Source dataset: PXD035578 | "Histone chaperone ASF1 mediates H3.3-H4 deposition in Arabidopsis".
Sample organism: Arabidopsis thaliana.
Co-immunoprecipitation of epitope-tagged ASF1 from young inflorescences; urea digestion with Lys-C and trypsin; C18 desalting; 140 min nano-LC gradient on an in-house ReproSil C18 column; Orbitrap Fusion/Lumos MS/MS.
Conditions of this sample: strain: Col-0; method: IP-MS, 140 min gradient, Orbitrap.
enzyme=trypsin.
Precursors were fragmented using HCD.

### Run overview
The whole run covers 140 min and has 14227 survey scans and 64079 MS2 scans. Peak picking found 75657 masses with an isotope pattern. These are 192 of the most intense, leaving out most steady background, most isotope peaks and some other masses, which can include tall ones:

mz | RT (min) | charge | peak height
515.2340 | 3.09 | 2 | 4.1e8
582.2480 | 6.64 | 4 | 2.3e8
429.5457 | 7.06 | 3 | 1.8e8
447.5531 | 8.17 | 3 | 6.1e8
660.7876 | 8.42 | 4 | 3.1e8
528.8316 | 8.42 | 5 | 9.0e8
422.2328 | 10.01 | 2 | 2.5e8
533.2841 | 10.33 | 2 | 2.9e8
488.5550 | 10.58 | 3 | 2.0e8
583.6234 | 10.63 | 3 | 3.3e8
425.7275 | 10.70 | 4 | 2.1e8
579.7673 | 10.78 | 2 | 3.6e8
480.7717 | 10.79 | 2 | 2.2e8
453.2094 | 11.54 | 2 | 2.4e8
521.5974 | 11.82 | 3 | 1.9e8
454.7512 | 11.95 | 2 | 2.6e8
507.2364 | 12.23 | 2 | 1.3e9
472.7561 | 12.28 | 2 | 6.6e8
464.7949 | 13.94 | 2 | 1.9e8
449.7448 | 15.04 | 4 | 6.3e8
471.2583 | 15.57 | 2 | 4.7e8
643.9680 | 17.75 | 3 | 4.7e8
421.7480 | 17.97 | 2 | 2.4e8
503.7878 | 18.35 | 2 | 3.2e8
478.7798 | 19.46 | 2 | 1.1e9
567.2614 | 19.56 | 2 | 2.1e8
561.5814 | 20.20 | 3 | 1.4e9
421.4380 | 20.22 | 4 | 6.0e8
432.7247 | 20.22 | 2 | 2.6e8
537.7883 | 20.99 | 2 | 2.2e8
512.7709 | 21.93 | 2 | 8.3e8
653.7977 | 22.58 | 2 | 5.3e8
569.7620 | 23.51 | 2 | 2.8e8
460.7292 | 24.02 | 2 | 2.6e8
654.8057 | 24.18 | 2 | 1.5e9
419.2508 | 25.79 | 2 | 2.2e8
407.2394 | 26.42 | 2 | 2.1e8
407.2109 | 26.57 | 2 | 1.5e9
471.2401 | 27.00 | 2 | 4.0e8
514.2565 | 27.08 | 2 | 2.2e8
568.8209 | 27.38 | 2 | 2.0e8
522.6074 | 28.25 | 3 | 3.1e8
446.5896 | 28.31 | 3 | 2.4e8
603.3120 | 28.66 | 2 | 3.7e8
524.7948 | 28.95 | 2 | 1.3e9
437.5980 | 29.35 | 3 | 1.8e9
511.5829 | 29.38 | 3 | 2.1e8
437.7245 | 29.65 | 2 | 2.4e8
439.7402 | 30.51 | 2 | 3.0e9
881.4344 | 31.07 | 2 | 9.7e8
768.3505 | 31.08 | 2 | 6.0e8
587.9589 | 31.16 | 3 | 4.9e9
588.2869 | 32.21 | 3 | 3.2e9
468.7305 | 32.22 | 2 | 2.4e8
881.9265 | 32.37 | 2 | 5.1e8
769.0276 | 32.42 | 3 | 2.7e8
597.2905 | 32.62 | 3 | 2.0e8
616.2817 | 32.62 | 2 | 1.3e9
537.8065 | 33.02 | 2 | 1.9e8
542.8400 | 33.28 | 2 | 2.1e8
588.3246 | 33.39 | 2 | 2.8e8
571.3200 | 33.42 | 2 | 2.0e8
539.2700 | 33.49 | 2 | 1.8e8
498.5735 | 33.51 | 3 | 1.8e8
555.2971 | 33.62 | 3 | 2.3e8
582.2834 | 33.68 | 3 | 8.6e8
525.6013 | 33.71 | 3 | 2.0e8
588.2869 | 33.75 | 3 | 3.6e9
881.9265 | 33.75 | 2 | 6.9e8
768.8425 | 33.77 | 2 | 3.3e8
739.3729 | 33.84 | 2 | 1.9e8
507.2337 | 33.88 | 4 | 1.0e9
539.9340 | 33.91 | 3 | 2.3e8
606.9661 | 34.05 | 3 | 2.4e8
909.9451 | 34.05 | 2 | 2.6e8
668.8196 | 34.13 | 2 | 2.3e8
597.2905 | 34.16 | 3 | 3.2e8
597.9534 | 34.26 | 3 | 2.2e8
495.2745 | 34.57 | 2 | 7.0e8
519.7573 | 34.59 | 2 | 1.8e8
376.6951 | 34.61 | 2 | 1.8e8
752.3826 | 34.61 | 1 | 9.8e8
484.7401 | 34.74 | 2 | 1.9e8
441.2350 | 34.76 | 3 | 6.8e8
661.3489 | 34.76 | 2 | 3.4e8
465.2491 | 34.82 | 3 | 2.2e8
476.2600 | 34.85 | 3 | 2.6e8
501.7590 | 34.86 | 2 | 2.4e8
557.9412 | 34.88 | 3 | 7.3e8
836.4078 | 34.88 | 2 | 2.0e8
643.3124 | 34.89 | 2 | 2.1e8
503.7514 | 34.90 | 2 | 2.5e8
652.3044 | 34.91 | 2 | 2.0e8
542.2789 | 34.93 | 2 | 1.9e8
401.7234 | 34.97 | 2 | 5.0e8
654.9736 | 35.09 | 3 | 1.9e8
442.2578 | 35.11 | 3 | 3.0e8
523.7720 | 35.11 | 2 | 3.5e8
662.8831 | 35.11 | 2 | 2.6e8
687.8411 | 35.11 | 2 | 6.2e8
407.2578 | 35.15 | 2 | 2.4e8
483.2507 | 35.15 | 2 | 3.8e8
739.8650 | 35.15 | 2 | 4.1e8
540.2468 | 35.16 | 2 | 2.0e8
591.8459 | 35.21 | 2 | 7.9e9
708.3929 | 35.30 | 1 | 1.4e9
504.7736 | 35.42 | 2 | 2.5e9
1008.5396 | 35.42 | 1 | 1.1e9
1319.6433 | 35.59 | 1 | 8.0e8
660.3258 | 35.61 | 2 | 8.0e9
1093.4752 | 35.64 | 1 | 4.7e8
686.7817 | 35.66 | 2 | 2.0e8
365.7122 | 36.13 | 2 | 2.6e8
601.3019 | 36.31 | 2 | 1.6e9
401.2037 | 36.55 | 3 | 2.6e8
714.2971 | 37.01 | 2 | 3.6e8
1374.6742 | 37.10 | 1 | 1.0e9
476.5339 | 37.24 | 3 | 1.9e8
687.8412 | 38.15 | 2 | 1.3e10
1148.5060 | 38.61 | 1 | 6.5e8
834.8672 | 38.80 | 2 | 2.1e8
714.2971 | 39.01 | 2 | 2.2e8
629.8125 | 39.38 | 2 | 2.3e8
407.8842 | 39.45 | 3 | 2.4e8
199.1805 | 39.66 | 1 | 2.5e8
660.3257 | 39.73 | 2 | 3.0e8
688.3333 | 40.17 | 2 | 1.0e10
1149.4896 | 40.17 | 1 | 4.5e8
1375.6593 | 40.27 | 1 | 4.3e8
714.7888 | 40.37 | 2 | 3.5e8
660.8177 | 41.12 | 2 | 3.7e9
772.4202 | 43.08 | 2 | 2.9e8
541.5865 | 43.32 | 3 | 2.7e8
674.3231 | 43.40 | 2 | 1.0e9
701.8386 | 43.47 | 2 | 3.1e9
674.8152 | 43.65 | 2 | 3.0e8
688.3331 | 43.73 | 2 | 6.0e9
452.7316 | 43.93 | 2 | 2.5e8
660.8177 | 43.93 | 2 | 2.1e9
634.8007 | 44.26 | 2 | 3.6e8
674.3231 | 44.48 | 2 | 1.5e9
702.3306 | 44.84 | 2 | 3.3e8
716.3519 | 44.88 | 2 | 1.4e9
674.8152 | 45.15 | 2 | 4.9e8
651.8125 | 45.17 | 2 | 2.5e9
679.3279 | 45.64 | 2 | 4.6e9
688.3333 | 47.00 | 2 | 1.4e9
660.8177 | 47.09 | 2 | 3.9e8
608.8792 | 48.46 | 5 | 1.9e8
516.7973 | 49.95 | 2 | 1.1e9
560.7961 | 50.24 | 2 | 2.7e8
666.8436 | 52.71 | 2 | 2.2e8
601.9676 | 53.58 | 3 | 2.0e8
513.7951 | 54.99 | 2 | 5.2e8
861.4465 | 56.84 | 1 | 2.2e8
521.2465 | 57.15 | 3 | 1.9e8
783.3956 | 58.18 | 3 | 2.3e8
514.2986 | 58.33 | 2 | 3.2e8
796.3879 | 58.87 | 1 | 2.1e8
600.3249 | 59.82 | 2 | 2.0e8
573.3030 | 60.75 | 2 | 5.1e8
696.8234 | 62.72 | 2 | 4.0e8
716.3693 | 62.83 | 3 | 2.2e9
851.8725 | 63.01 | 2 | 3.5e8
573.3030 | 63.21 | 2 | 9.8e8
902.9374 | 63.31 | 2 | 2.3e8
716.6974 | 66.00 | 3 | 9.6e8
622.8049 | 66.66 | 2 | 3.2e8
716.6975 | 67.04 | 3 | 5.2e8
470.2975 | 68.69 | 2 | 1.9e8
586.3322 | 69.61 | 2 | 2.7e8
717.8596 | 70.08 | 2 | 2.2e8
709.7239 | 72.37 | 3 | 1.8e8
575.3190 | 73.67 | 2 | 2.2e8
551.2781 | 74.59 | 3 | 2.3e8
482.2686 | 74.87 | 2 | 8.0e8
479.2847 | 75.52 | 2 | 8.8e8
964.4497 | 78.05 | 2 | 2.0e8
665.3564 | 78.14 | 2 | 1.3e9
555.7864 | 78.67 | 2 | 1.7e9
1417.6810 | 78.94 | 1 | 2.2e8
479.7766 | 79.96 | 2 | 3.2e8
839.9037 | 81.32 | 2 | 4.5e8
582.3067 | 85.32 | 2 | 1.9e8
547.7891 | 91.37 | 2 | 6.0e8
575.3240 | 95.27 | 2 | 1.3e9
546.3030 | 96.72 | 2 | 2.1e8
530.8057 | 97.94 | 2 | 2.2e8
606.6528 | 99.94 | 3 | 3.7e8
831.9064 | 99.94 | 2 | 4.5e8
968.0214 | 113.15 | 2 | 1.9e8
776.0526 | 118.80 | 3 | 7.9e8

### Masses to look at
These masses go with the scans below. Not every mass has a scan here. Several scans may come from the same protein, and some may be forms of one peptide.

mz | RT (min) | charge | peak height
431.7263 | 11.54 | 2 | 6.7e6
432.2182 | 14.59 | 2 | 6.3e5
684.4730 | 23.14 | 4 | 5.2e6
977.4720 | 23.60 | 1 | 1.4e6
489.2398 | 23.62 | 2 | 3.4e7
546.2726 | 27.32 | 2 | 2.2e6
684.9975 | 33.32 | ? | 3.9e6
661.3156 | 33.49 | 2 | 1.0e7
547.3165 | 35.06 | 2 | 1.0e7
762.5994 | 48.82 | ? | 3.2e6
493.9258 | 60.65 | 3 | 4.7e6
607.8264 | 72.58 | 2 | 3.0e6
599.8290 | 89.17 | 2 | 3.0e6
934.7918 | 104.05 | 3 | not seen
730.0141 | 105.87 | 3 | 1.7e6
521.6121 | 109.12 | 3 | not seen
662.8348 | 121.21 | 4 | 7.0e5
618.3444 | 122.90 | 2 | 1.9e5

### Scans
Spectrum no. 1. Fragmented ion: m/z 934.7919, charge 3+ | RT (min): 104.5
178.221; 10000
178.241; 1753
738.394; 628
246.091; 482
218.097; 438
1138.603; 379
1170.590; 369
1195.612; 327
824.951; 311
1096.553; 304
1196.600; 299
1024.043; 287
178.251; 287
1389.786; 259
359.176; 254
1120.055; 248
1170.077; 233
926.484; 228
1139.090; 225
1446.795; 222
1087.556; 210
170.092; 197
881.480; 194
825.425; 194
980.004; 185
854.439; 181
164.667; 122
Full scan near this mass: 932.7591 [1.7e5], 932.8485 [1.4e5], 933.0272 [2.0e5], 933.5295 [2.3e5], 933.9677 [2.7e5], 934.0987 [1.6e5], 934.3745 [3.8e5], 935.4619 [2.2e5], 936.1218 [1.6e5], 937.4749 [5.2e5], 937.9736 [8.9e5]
Best candidate: unidentified

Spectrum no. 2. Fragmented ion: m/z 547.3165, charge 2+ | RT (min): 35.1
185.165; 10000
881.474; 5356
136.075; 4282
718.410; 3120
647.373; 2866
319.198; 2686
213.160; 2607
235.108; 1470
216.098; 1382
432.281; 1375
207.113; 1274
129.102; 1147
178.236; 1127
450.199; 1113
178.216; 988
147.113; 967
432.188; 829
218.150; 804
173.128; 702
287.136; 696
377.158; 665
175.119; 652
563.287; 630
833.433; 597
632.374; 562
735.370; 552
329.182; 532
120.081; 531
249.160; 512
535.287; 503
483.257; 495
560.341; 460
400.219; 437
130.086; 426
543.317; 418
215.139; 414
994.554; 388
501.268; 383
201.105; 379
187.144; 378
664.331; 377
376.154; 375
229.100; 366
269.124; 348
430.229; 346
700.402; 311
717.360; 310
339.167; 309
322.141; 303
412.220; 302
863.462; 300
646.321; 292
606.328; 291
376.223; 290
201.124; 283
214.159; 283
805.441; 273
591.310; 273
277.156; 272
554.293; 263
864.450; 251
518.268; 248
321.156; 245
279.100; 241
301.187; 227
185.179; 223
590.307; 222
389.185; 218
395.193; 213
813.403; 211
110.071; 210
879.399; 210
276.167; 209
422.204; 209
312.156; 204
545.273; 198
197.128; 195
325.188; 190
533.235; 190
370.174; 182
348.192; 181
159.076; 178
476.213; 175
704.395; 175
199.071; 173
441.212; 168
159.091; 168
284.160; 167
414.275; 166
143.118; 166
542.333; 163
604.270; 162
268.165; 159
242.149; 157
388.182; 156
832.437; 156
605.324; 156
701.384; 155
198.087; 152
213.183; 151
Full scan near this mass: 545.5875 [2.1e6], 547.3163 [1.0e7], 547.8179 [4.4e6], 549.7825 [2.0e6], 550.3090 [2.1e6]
Best candidate: VIYASQITAK
Est. probability: 99%
Fragment assignments: 129.102: y1-H2O; 130.086: y1-NH3; 136.075: imm. Y; 147.113: y1; 159.076: int AS; 185.165: a2; 187.144: int IT-CO; 197.128: int IT-H2O; 198.087: int SQ-H2O; 201.124: y2-NH3; 207.113: int YA-CO; 213.160: b2; 215.139: int IT; 216.098: int SQ; 218.150: y2; 235.108: int YA; 242.149: int QI; 249.160: int IY-CO; 269.124: int ASQ-H2O; 277.156: int IY; 287.136: int ASQ; 301.187: y3-H2O; 319.198: y3; 322.141: int YAS; 329.182: int SQI; 348.192: int IYA; 376.223: b3; 400.219: int ASQI; 414.275: y4-H2O; 430.229: int SQIT; 432.281: y4; 450.199: int YASQ; 542.333: y5-H2O; 543.317: y5-NH3; 560.341: y5; 647.373: y6; 700.402: y7-H2O; 701.384: y7-NH3; 718.410: y7; 863.462: y8-H2O; 864.450: y8-NH3; 881.474: y8; 994.554: y9

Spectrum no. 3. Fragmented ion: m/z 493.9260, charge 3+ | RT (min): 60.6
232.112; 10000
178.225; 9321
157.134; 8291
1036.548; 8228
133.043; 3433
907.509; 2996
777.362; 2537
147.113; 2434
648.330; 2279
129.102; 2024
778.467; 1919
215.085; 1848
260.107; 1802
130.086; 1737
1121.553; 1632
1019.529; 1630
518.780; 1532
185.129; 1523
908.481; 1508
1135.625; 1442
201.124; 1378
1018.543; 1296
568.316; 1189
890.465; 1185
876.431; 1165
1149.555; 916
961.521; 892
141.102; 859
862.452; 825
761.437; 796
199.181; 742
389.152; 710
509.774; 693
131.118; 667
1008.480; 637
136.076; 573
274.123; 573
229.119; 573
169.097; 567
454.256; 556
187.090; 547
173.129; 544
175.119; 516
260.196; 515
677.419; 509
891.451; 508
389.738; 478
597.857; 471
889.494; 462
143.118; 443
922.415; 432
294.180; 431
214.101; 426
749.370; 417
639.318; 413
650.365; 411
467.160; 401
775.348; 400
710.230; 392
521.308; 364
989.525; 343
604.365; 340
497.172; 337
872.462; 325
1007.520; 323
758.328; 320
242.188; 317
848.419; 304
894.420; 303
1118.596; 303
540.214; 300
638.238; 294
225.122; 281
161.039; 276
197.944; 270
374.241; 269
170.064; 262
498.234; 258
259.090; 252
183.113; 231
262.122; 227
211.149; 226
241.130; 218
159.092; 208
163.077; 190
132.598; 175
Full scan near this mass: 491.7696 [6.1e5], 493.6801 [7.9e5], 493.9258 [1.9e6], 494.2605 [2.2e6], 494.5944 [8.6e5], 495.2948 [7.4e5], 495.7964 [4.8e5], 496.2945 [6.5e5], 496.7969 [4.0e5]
Best candidate: ALC[Carbamidomethyl]VEETRFNIK
Est. probability: 99%
Fragment assignments: 129.102: y1-H2O; 130.086: y1-NH3; 133.043: imm. C(cam); 147.113: y1; 157.134: a2; 185.129: b2; 201.124: int VE-CO; 229.119: int VE; 232.112: int C[Carbamidomethyl]V-CO; 242.188: y2-H2O; 260.107: int C[Carbamidomethyl]V; 260.196: y2; 262.122: int FN; 274.123: int LC[Carbamidomethyl]; 374.241: y3; 389.152: int C[Carbamidomethyl]VE; 389.738: y6++; 454.256: y7++; 509.774: y8-H2O++; 518.780: y8++; 521.308: y4; 568.316: y9++; 639.318: y10-H2O++; 648.330: y10++; 677.419: y5; 761.437: y6-NH3; 778.467: y6; 889.494: y7-H2O; 890.465: y7-NH3; 907.509: y7; 1018.543: y8-H2O; 1019.529: y8-NH3; 1036.548: y8; 1118.596: y9-NH3; 1135.625: y9

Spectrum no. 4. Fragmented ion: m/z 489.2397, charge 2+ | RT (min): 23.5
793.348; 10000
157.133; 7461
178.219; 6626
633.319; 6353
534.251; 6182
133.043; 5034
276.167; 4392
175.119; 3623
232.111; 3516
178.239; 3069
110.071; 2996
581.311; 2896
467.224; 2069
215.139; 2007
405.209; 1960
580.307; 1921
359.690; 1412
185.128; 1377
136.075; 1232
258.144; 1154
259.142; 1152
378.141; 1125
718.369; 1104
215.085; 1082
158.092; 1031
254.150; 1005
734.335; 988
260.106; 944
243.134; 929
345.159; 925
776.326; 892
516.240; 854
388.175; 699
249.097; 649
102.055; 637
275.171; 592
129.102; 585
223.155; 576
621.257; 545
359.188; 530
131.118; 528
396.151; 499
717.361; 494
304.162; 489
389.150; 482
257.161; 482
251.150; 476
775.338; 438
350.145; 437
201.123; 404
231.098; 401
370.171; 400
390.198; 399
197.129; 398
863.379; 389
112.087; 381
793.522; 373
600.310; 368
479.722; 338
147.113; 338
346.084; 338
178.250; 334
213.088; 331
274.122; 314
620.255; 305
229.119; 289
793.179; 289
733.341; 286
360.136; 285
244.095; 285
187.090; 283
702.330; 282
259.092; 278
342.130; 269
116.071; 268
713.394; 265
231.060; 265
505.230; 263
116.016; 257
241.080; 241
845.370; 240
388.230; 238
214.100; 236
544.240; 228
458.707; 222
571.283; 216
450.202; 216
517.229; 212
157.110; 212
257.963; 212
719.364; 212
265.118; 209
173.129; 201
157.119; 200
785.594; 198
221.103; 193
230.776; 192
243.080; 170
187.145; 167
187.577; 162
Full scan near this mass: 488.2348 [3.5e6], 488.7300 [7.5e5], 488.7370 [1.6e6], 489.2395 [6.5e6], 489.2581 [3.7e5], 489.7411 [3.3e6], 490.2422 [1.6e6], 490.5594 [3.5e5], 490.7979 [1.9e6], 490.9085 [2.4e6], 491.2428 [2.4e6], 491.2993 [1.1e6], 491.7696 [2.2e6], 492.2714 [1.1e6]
Against scan 3, the neutral mass is about 502.29 Da lighter. Recurring here: that scan's b2. Moved by the same mass: that scan's y7 to 405.209 (y3 here), y8 to 534.251 (y4 here), y9 to 633.319 (y5 here).
Best candidate: ALC[Carbamidomethyl]VEETR
Est. probability: 99%
Fragment assignments: 102.055: imm. E; 112.087: imm. R-NH3; 133.043: imm. C(cam); 157.133: a2; 158.092: y1-NH3; 175.119: y1; 185.128: b2; 201.123: int VE-CO; 213.088: int ET-H2O; 229.119: int VE; 231.098: int ET; 232.111: int C[Carbamidomethyl]V-CO; 241.080: int EE-H2O; 259.092: int EE; 259.142: y2-NH3; 260.106: int C[Carbamidomethyl]V; 274.122: int LC[Carbamidomethyl]; 276.167: y2; 345.159: b3; 389.150: int C[Carbamidomethyl]VE; 405.209: y3; 516.240: y4-H2O; 517.229: y4-NH3; 534.251: y4; 633.319: y5; 775.338: y6-H2O; 776.326: y6-NH3; 793.348: y6

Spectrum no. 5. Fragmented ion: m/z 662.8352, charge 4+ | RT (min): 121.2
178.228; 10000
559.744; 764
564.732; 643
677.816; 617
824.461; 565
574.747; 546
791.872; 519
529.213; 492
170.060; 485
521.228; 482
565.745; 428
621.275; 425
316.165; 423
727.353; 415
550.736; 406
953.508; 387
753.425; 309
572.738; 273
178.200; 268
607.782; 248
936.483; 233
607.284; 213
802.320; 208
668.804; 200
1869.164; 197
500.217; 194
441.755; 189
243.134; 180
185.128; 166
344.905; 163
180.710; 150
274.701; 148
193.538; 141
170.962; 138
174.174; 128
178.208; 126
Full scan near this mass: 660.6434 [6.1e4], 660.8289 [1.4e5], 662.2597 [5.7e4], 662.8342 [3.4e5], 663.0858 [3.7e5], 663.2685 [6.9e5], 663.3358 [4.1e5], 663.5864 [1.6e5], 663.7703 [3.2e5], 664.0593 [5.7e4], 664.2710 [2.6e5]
Best candidate: SKDSNDGSEHALLVELEALENHLK
Est. probability: 90%
Fragment assignments: 529.213: b10++; 564.732: b11++; 621.275: b12++; 668.804: b13-H2O++; 677.816: b13++; 727.353: b14++; 753.425: y6; 791.872: b15++; 824.461: y7; 936.483: y8-NH3; 953.508: y8

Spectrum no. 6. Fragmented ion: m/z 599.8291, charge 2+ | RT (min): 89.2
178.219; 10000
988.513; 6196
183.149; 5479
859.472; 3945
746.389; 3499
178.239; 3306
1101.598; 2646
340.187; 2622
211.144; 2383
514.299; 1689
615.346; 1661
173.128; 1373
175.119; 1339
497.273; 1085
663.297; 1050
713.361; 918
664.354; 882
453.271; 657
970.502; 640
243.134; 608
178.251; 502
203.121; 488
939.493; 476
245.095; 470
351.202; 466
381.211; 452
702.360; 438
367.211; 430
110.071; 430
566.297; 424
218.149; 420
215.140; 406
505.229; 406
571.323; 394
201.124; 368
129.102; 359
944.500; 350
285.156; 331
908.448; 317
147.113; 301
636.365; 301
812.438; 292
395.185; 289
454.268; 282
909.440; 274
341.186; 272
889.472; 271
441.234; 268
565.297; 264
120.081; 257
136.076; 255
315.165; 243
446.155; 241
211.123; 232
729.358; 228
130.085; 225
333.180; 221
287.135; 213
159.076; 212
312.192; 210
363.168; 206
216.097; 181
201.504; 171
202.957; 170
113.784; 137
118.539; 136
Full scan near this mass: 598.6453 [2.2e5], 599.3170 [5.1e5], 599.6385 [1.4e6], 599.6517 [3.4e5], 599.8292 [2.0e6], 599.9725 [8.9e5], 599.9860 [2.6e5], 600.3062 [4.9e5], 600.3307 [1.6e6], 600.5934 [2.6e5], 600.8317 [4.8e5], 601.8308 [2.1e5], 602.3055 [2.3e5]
Best candidate: PLELMTPLER
Est. probability: 99%
Fragment assignments: 175.119: y1; 183.149: a2; 211.144: b2; 215.140: int LE-CO; 243.134: int LE; 287.135: y2-NH3; 312.192: a3; 340.187: b3; 441.234: int TPLE; 453.271: b4; 497.273: y4-NH3; 514.299: y4; 566.297: b5-H2O; 615.346: y5; 729.358: y6-NH3; 746.389: y6; 859.472: y7; 970.502: y8-H2O; 988.513: y8; 1101.598: y9

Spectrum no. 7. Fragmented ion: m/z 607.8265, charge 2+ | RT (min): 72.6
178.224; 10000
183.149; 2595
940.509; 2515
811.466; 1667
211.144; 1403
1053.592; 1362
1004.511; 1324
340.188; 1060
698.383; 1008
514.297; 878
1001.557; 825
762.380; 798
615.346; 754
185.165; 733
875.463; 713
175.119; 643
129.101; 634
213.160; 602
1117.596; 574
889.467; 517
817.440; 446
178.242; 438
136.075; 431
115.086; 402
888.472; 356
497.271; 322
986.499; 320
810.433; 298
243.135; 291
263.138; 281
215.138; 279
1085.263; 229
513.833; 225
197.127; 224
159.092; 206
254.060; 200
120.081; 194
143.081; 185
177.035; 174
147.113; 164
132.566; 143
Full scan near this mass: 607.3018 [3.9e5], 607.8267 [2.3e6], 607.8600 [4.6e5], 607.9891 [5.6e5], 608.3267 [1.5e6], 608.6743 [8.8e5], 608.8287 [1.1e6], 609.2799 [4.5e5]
Against scan 6, this peptide measures about 15.99 Da heavier. Shared peaks include that scan's b2, b3, y1, y4 and y5. Shifted by that mass: that scan's y6 to 762.380, y7 to 875.463, y8 to 1004.511, y9 to 1117.596.
Best candidate: PLELM[Oxidation]TPLER
Est. probability: 99%
Fragment assignments: 175.119: y1; 183.149: a2; 211.144: b2; 340.188: b3; 497.271: y4-NH3; 514.297: y4; 615.346: y5; 698.383: y6-CH4SO; 762.380: y6; 811.466: y7-CH4SO; 875.463: y7; 940.509: y8-CH4SO; 986.499: y8-H2O; 1004.511: y8; 1053.592: y9-CH4SO; 1117.596: y9

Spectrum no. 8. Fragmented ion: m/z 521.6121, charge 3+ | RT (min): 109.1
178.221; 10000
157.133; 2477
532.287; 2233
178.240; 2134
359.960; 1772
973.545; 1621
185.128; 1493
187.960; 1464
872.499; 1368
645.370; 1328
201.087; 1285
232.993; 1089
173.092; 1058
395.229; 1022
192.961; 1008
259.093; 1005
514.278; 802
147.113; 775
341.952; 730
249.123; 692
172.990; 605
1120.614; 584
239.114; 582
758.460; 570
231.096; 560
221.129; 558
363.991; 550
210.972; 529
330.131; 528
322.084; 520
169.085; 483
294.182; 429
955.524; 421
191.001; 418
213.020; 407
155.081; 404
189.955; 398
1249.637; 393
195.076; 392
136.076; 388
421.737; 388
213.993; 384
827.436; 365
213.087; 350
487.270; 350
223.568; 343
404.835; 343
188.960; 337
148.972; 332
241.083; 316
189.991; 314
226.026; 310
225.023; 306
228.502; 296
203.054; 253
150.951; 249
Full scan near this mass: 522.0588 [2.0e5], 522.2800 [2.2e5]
Best candidate: LAEEFTNLLHTFK
Est. probability: 99%
Fragment assignments: 147.113: y1; 157.133: a2; 185.128: b2; 294.182: y2; 330.131: int AEE; 395.229: y3; 514.278: y4-H2O; 532.287: y4; 645.370: y5; 758.460: y6; 872.499: y7; 973.545: y8; 1120.614: y9

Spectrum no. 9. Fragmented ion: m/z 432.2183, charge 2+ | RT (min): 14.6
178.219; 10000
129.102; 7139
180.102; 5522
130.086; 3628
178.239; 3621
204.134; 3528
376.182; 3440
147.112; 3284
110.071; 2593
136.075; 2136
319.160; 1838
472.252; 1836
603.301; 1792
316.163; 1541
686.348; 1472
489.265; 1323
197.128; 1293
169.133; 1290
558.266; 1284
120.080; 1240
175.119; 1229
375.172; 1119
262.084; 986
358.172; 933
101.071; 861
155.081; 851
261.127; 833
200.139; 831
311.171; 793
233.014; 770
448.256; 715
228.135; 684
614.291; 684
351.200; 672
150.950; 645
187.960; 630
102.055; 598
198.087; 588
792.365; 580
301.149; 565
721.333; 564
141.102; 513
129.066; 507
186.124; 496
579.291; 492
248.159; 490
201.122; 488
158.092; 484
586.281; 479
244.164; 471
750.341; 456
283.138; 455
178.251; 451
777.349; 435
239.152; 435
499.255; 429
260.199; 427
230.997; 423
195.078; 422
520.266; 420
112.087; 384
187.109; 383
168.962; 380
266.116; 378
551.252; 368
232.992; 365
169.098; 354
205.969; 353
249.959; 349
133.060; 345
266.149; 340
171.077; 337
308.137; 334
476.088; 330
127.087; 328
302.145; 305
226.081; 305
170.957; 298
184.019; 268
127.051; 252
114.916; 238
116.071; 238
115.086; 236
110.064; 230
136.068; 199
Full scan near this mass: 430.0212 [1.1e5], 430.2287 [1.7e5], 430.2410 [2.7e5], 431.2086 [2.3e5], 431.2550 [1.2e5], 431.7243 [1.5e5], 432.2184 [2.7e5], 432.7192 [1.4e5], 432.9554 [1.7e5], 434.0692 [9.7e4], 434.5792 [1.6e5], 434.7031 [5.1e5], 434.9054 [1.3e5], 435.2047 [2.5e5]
Best candidate: LM[Oxidation]NLGN[Deamidated]GK
Est. probability: 99%
Fragment assignments: 129.102: y1-H2O; 130.086: y1-NH3; 147.112: y1; 186.124: y2-H2O; 187.109: y2-NH3; 197.128: b2-CH4SO; 204.134: y2; 261.127: b2; 301.149: y3-H2O; 311.171: b3-CH4SO; 319.160: y3; 358.172: y4-H2O; 375.172: b3; 376.182: y4; 489.265: y5; 586.281: y6-NH3; 603.301: y6; 686.348: y7-CH4SO; 750.341: y7

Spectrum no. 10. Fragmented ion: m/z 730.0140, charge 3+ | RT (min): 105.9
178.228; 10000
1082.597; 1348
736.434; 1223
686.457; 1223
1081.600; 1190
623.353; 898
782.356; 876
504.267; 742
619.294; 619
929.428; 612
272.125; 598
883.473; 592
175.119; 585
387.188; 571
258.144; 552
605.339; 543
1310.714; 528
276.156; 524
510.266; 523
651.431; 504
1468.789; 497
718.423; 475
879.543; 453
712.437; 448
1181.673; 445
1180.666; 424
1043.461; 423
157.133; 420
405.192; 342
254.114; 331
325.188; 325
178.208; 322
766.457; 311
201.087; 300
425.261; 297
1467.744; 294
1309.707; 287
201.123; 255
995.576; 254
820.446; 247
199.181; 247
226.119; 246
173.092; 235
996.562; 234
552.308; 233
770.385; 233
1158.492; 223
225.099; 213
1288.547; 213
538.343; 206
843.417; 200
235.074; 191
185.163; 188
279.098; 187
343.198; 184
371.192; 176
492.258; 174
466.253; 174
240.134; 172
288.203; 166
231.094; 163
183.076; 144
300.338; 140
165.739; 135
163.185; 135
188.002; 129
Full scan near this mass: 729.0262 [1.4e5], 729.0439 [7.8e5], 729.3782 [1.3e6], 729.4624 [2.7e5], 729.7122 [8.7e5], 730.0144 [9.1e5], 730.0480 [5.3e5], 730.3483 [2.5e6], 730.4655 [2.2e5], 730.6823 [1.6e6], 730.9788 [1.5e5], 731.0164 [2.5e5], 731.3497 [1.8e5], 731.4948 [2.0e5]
Best candidate: unassigned
Part of the spectrum fits: EAAVISM[Oxidation]GTEVSDLDLLHIR, 3+, precursor 729.04. Ions: 175.119: y1; 201.087: b2; 272.125: b3; 288.203: y2; 371.192: b4; 425.261: y3; 538.343: y4; 651.431: y5; 766.457: y6; 879.543: y7; 1081.600: y9; 1180.666: y10; 1309.707: y11

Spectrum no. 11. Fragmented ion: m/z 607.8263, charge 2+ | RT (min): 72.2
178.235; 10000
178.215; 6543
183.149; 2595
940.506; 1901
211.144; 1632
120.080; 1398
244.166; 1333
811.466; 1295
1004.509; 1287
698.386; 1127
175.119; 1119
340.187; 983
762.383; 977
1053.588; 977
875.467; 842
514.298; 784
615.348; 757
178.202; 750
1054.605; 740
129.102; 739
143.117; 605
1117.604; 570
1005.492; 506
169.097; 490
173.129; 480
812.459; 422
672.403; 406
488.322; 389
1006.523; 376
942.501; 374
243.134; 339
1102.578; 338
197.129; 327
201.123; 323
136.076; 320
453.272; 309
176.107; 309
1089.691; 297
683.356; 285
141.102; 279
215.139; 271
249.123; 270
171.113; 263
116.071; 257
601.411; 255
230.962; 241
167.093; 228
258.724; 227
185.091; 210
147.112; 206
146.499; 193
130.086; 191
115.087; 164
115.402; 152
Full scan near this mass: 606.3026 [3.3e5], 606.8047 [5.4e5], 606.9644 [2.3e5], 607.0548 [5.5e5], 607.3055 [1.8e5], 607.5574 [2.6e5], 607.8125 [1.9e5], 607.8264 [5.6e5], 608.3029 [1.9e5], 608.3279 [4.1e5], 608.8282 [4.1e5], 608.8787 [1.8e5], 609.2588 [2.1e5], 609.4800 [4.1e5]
Same precursor as scan 7 and at about the same time. Shared peaks include scan 7's b3, y1, y4, y5, y6, y7, y8 and y9.
Best candidate: PLELM[Oxidation]TPLER
Est. probability: 99%
Fragment assignments: 175.119: y1; 183.149: a2; 211.144: b2; 340.187: b3; 453.272: b4; 514.298: y4; 615.348: y5; 698.386: y6-CH4SO; 762.383: y6; 811.466: y7-CH4SO; 875.467: y7; 940.506: y8-CH4SO; 1004.509: y8; 1053.588: y9-CH4SO; 1117.604: y9

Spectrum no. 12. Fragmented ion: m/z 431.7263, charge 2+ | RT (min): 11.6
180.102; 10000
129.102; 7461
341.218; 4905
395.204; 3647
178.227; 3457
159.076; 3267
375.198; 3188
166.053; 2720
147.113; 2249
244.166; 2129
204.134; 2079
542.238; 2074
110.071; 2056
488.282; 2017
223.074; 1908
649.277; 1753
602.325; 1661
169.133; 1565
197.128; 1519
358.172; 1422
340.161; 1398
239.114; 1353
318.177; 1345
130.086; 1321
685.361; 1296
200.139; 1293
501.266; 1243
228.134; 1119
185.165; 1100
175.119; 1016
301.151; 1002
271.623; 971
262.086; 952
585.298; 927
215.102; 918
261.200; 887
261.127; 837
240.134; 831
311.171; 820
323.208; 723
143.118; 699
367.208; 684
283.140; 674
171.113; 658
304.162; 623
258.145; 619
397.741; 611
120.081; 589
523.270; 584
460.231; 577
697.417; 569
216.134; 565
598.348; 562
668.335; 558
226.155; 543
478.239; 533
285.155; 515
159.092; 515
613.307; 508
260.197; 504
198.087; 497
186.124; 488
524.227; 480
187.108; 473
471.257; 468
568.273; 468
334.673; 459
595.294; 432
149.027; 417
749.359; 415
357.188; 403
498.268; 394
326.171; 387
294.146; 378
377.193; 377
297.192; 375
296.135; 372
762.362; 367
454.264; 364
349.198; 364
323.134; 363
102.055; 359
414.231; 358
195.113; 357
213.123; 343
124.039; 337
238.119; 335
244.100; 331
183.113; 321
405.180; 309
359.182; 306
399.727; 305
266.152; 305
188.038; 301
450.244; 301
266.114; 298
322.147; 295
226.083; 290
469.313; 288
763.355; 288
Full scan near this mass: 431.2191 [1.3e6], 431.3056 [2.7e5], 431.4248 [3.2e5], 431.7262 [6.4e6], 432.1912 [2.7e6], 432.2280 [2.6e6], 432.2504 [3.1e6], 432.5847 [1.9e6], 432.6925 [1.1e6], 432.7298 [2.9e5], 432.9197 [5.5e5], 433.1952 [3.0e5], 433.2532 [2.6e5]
Compared with scan 9, the neutral mass is about 0.98 Da lighter. Shared peaks include scan 9's b2, y1 and y2. Moved by the same mass: that scan's y3 to 318.177, y4 to 375.198, y5 to 488.282, y6 to 602.325, y7 to 749.359.
Best candidate: LM[Oxidation]NLGNGK
Est. probability: 99%
Fragment assignments: 129.102: y1-H2O; 130.086: y1-NH3; 147.113: y1; 186.124: y2-H2O; 187.108: y2-NH3; 197.128: b2-CH4SO; 204.134: y2; 261.127: b2; 301.151: y3-NH3; 311.171: b3-CH4SO; 318.177: y3; 357.188: y4-H2O; 358.172: y4-NH3; 375.198: y4; 399.727: precursor-CH4SO++; 471.257: y5-NH3; 488.282: y5; 585.298: y6-NH3; 602.325: y6; 685.361: y7-CH4SO; 749.359: y7

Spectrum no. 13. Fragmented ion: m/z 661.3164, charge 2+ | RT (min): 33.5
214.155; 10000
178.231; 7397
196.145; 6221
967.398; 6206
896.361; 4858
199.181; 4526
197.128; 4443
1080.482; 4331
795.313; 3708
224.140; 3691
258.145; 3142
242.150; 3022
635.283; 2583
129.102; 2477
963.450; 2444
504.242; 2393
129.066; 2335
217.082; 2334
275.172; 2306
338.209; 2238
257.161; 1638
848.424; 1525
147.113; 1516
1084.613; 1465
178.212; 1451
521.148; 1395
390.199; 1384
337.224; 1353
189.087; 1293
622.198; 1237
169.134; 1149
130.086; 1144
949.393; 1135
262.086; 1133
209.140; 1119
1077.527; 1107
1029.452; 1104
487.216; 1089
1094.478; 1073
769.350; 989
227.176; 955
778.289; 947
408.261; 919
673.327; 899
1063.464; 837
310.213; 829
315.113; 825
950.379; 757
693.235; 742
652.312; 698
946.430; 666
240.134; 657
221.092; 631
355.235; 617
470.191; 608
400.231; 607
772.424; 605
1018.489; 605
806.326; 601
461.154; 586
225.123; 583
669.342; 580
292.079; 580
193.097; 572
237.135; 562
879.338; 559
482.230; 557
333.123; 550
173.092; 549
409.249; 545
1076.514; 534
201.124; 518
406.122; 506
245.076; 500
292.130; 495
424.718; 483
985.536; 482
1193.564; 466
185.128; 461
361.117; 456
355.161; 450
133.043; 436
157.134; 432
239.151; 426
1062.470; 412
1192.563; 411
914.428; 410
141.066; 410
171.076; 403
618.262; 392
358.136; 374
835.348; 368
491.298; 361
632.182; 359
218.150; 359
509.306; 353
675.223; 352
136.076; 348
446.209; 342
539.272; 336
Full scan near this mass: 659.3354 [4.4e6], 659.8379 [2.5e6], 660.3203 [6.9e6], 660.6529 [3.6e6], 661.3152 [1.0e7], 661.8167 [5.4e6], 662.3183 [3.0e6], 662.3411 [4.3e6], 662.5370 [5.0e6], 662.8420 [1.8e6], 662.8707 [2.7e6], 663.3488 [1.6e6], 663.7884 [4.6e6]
Best candidate: QIIATC[Carbamidomethyl]MNDQK
Est. probability: 99%
Fragment assignments: 129.102: y1-H2O; 130.086: y1-NH3; 133.043: imm. C(cam); 147.113: y1; 157.134: int IA-CO; 173.092: int AT; 185.128: int IA; 199.181: int II-CO; 214.155: a2; 224.140: b2-H2O; 225.123: b2-NH3; 227.176: int II; 242.150: b2; 257.161: y2-H2O; 258.145: y2-NH3; 262.086: int TC[Carbamidomethyl]; 275.172: y2; 292.079: int C[Carbamidomethyl]M; 315.113: int ATC[Carbamidomethyl]-H2O; 333.123: int ATC[Carbamidomethyl]; 337.224: b3-H2O; 338.209: b3-NH3; 355.235: b3; 358.136: int NDQ; 361.117: int MND; 390.199: y3; 406.122: int C[Carbamidomethyl]MN; 408.261: b4-H2O; 409.249: b4-NH3; 446.209: int IATC[Carbamidomethyl]; 487.216: y4-NH3; 504.242: y4; 509.306: b5-H2O; 521.148: int C[Carbamidomethyl]MND; 618.262: y5-NH3; 635.283: y5; 652.312: precursor-H2O++; 669.342: b6-H2O; 778.289: y6-NH3; 795.313: y6; 879.338: y7-NH3; 896.361: y7; 914.428: b8-H2O; 949.393: y8-H2O; 950.379: y8-NH3; 967.398: y8; 1029.452: b9-H2O; 1062.470: y9-H2O; 1063.464: y9-NH3; 1080.482: y9; 1193.564: y10

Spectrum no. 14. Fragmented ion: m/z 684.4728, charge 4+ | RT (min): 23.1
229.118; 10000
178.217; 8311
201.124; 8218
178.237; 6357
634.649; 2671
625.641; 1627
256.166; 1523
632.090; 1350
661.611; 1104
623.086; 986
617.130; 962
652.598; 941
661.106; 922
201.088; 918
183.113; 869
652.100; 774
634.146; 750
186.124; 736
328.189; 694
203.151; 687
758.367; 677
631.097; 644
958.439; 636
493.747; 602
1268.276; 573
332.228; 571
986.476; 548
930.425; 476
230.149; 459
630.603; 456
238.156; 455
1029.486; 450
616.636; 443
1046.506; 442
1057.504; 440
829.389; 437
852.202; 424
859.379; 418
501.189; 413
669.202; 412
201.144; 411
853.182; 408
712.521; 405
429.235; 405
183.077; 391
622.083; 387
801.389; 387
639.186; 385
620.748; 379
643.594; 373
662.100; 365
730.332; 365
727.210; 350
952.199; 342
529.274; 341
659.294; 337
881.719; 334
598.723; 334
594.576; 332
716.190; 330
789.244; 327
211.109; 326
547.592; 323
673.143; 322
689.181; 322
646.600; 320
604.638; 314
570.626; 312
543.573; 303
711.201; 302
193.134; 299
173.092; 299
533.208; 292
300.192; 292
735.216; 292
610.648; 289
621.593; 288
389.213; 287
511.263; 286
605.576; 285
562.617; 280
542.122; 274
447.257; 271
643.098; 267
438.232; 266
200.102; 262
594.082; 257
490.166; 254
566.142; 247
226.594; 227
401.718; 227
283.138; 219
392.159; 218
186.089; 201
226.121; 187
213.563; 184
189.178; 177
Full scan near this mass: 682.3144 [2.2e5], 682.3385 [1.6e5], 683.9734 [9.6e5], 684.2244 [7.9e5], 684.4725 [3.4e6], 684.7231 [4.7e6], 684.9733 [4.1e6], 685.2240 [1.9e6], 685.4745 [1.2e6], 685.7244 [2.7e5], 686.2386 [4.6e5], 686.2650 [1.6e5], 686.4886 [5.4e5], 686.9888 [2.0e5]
Best candidate: no confident match

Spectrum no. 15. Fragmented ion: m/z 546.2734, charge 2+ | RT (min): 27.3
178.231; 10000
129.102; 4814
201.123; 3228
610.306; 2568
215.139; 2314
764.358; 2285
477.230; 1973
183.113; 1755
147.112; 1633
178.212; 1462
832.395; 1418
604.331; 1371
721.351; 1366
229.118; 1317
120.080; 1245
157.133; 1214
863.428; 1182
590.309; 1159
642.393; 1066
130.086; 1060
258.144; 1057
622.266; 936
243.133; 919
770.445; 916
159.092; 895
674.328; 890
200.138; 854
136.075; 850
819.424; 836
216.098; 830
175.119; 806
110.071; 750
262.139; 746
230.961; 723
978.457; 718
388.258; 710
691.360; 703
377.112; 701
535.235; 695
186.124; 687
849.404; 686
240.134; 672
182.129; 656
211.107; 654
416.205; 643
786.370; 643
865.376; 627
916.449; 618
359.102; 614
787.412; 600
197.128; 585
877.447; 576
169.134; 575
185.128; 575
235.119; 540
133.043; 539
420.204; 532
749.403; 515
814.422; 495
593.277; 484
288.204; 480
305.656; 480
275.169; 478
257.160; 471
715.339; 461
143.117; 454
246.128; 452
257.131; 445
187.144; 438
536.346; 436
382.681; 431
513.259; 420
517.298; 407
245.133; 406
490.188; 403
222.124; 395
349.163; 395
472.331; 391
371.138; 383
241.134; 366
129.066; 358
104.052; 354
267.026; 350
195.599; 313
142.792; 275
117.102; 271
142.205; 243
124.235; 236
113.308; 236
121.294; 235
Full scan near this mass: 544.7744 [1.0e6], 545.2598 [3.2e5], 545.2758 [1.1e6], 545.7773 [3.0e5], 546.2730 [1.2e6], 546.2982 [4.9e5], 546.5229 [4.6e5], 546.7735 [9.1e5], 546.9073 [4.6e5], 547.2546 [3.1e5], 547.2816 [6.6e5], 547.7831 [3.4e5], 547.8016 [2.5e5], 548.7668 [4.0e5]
Best candidate: EVVC[Carbamidomethyl]SELQK
Est. probability: 99%
Fragment assignments: 129.102: y1-H2O; 130.086: y1-NH3; 133.043: imm. C(cam); 147.112: y1; 201.123: a2; 211.107: b2-H2O; 229.118: b2; 257.160: y2-H2O; 258.144: y2-NH3; 275.169: y2; 382.681: y6++; 388.258: y3; 517.298: y4; 604.331: y5; 764.358: y6; 863.428: y7

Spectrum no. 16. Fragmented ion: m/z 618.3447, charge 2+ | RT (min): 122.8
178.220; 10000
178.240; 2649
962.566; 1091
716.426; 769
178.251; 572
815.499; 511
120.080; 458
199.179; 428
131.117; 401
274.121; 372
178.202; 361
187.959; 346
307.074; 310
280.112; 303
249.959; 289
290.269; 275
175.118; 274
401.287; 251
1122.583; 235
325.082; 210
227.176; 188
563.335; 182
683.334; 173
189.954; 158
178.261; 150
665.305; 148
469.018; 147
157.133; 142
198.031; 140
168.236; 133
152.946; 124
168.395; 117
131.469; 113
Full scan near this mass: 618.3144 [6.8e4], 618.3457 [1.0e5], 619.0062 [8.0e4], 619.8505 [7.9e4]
Best candidate: LC[Carbamidomethyl]FVSLDLLR
Est. probability: 99%
Fragment assignments: 120.080: imm. F; 175.118: y1; 274.121: b2; 401.287: y3; 716.426: y6; 815.499: y7; 962.566: y8; 1122.583: y9

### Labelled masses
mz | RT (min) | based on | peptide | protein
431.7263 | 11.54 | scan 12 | LM[Oxidation]NLGNGK | GEBP
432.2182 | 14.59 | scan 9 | LM[Oxidation]NLGN[Deamidated]GK | GEBP
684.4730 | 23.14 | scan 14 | unknown | -
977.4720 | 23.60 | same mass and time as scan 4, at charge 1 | ALC[Carbamidomethyl]VEETR | GEBP
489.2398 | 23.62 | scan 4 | ALC[Carbamidomethyl]VEETR | GEBP
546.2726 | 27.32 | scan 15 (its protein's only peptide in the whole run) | EVVC[Carbamidomethyl]SELQK | RRM domain-containing protein (A0A654G2T6) (rests on one peptide)
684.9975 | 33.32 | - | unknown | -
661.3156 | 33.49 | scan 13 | QIIATC[Carbamidomethyl]MNDQK | LOS1
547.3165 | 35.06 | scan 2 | VIYASQITAK | LOS1
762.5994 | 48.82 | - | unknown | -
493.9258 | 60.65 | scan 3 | ALC[Carbamidomethyl]VEETRFNIK | GEBP
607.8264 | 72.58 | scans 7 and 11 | PLELM[Oxidation]TPLER | PRP40A
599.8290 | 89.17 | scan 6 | PLELMTPLER | PRP40A
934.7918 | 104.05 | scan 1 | unknown | -
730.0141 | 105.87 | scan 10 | unknown | -
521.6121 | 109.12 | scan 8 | LAEEFTNLLHTFK | PRP40A
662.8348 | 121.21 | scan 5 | SKDSNDGSEHALLVELEALENHLK | DHAR1
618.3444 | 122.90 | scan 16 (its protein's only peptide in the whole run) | LC[Carbamidomethyl]FVSLDLLR | ARP6 (rests on one peptide)

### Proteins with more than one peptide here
- Scans 2 and 13: 2 peptides of Elongation factor 2 (LOS1, Q9ASR1). These scans cover residues 281-291 and 713-722 of its 843 residues.
- Scans 3, 4, 9 and 12: 3 peptides of GLABROUS1 enhancer-binding protein (GEBP, Q9ASZ1). These scans cover residues 259-266 and 276-287 of its 302 residues.
- Scans 6, 7, 8 and 11: 2 peptides of Pre-mRNA-processing protein 40A (PRP40A, B6EUA9). These scans cover residues 215-224 and 749-761 of its 958 residues.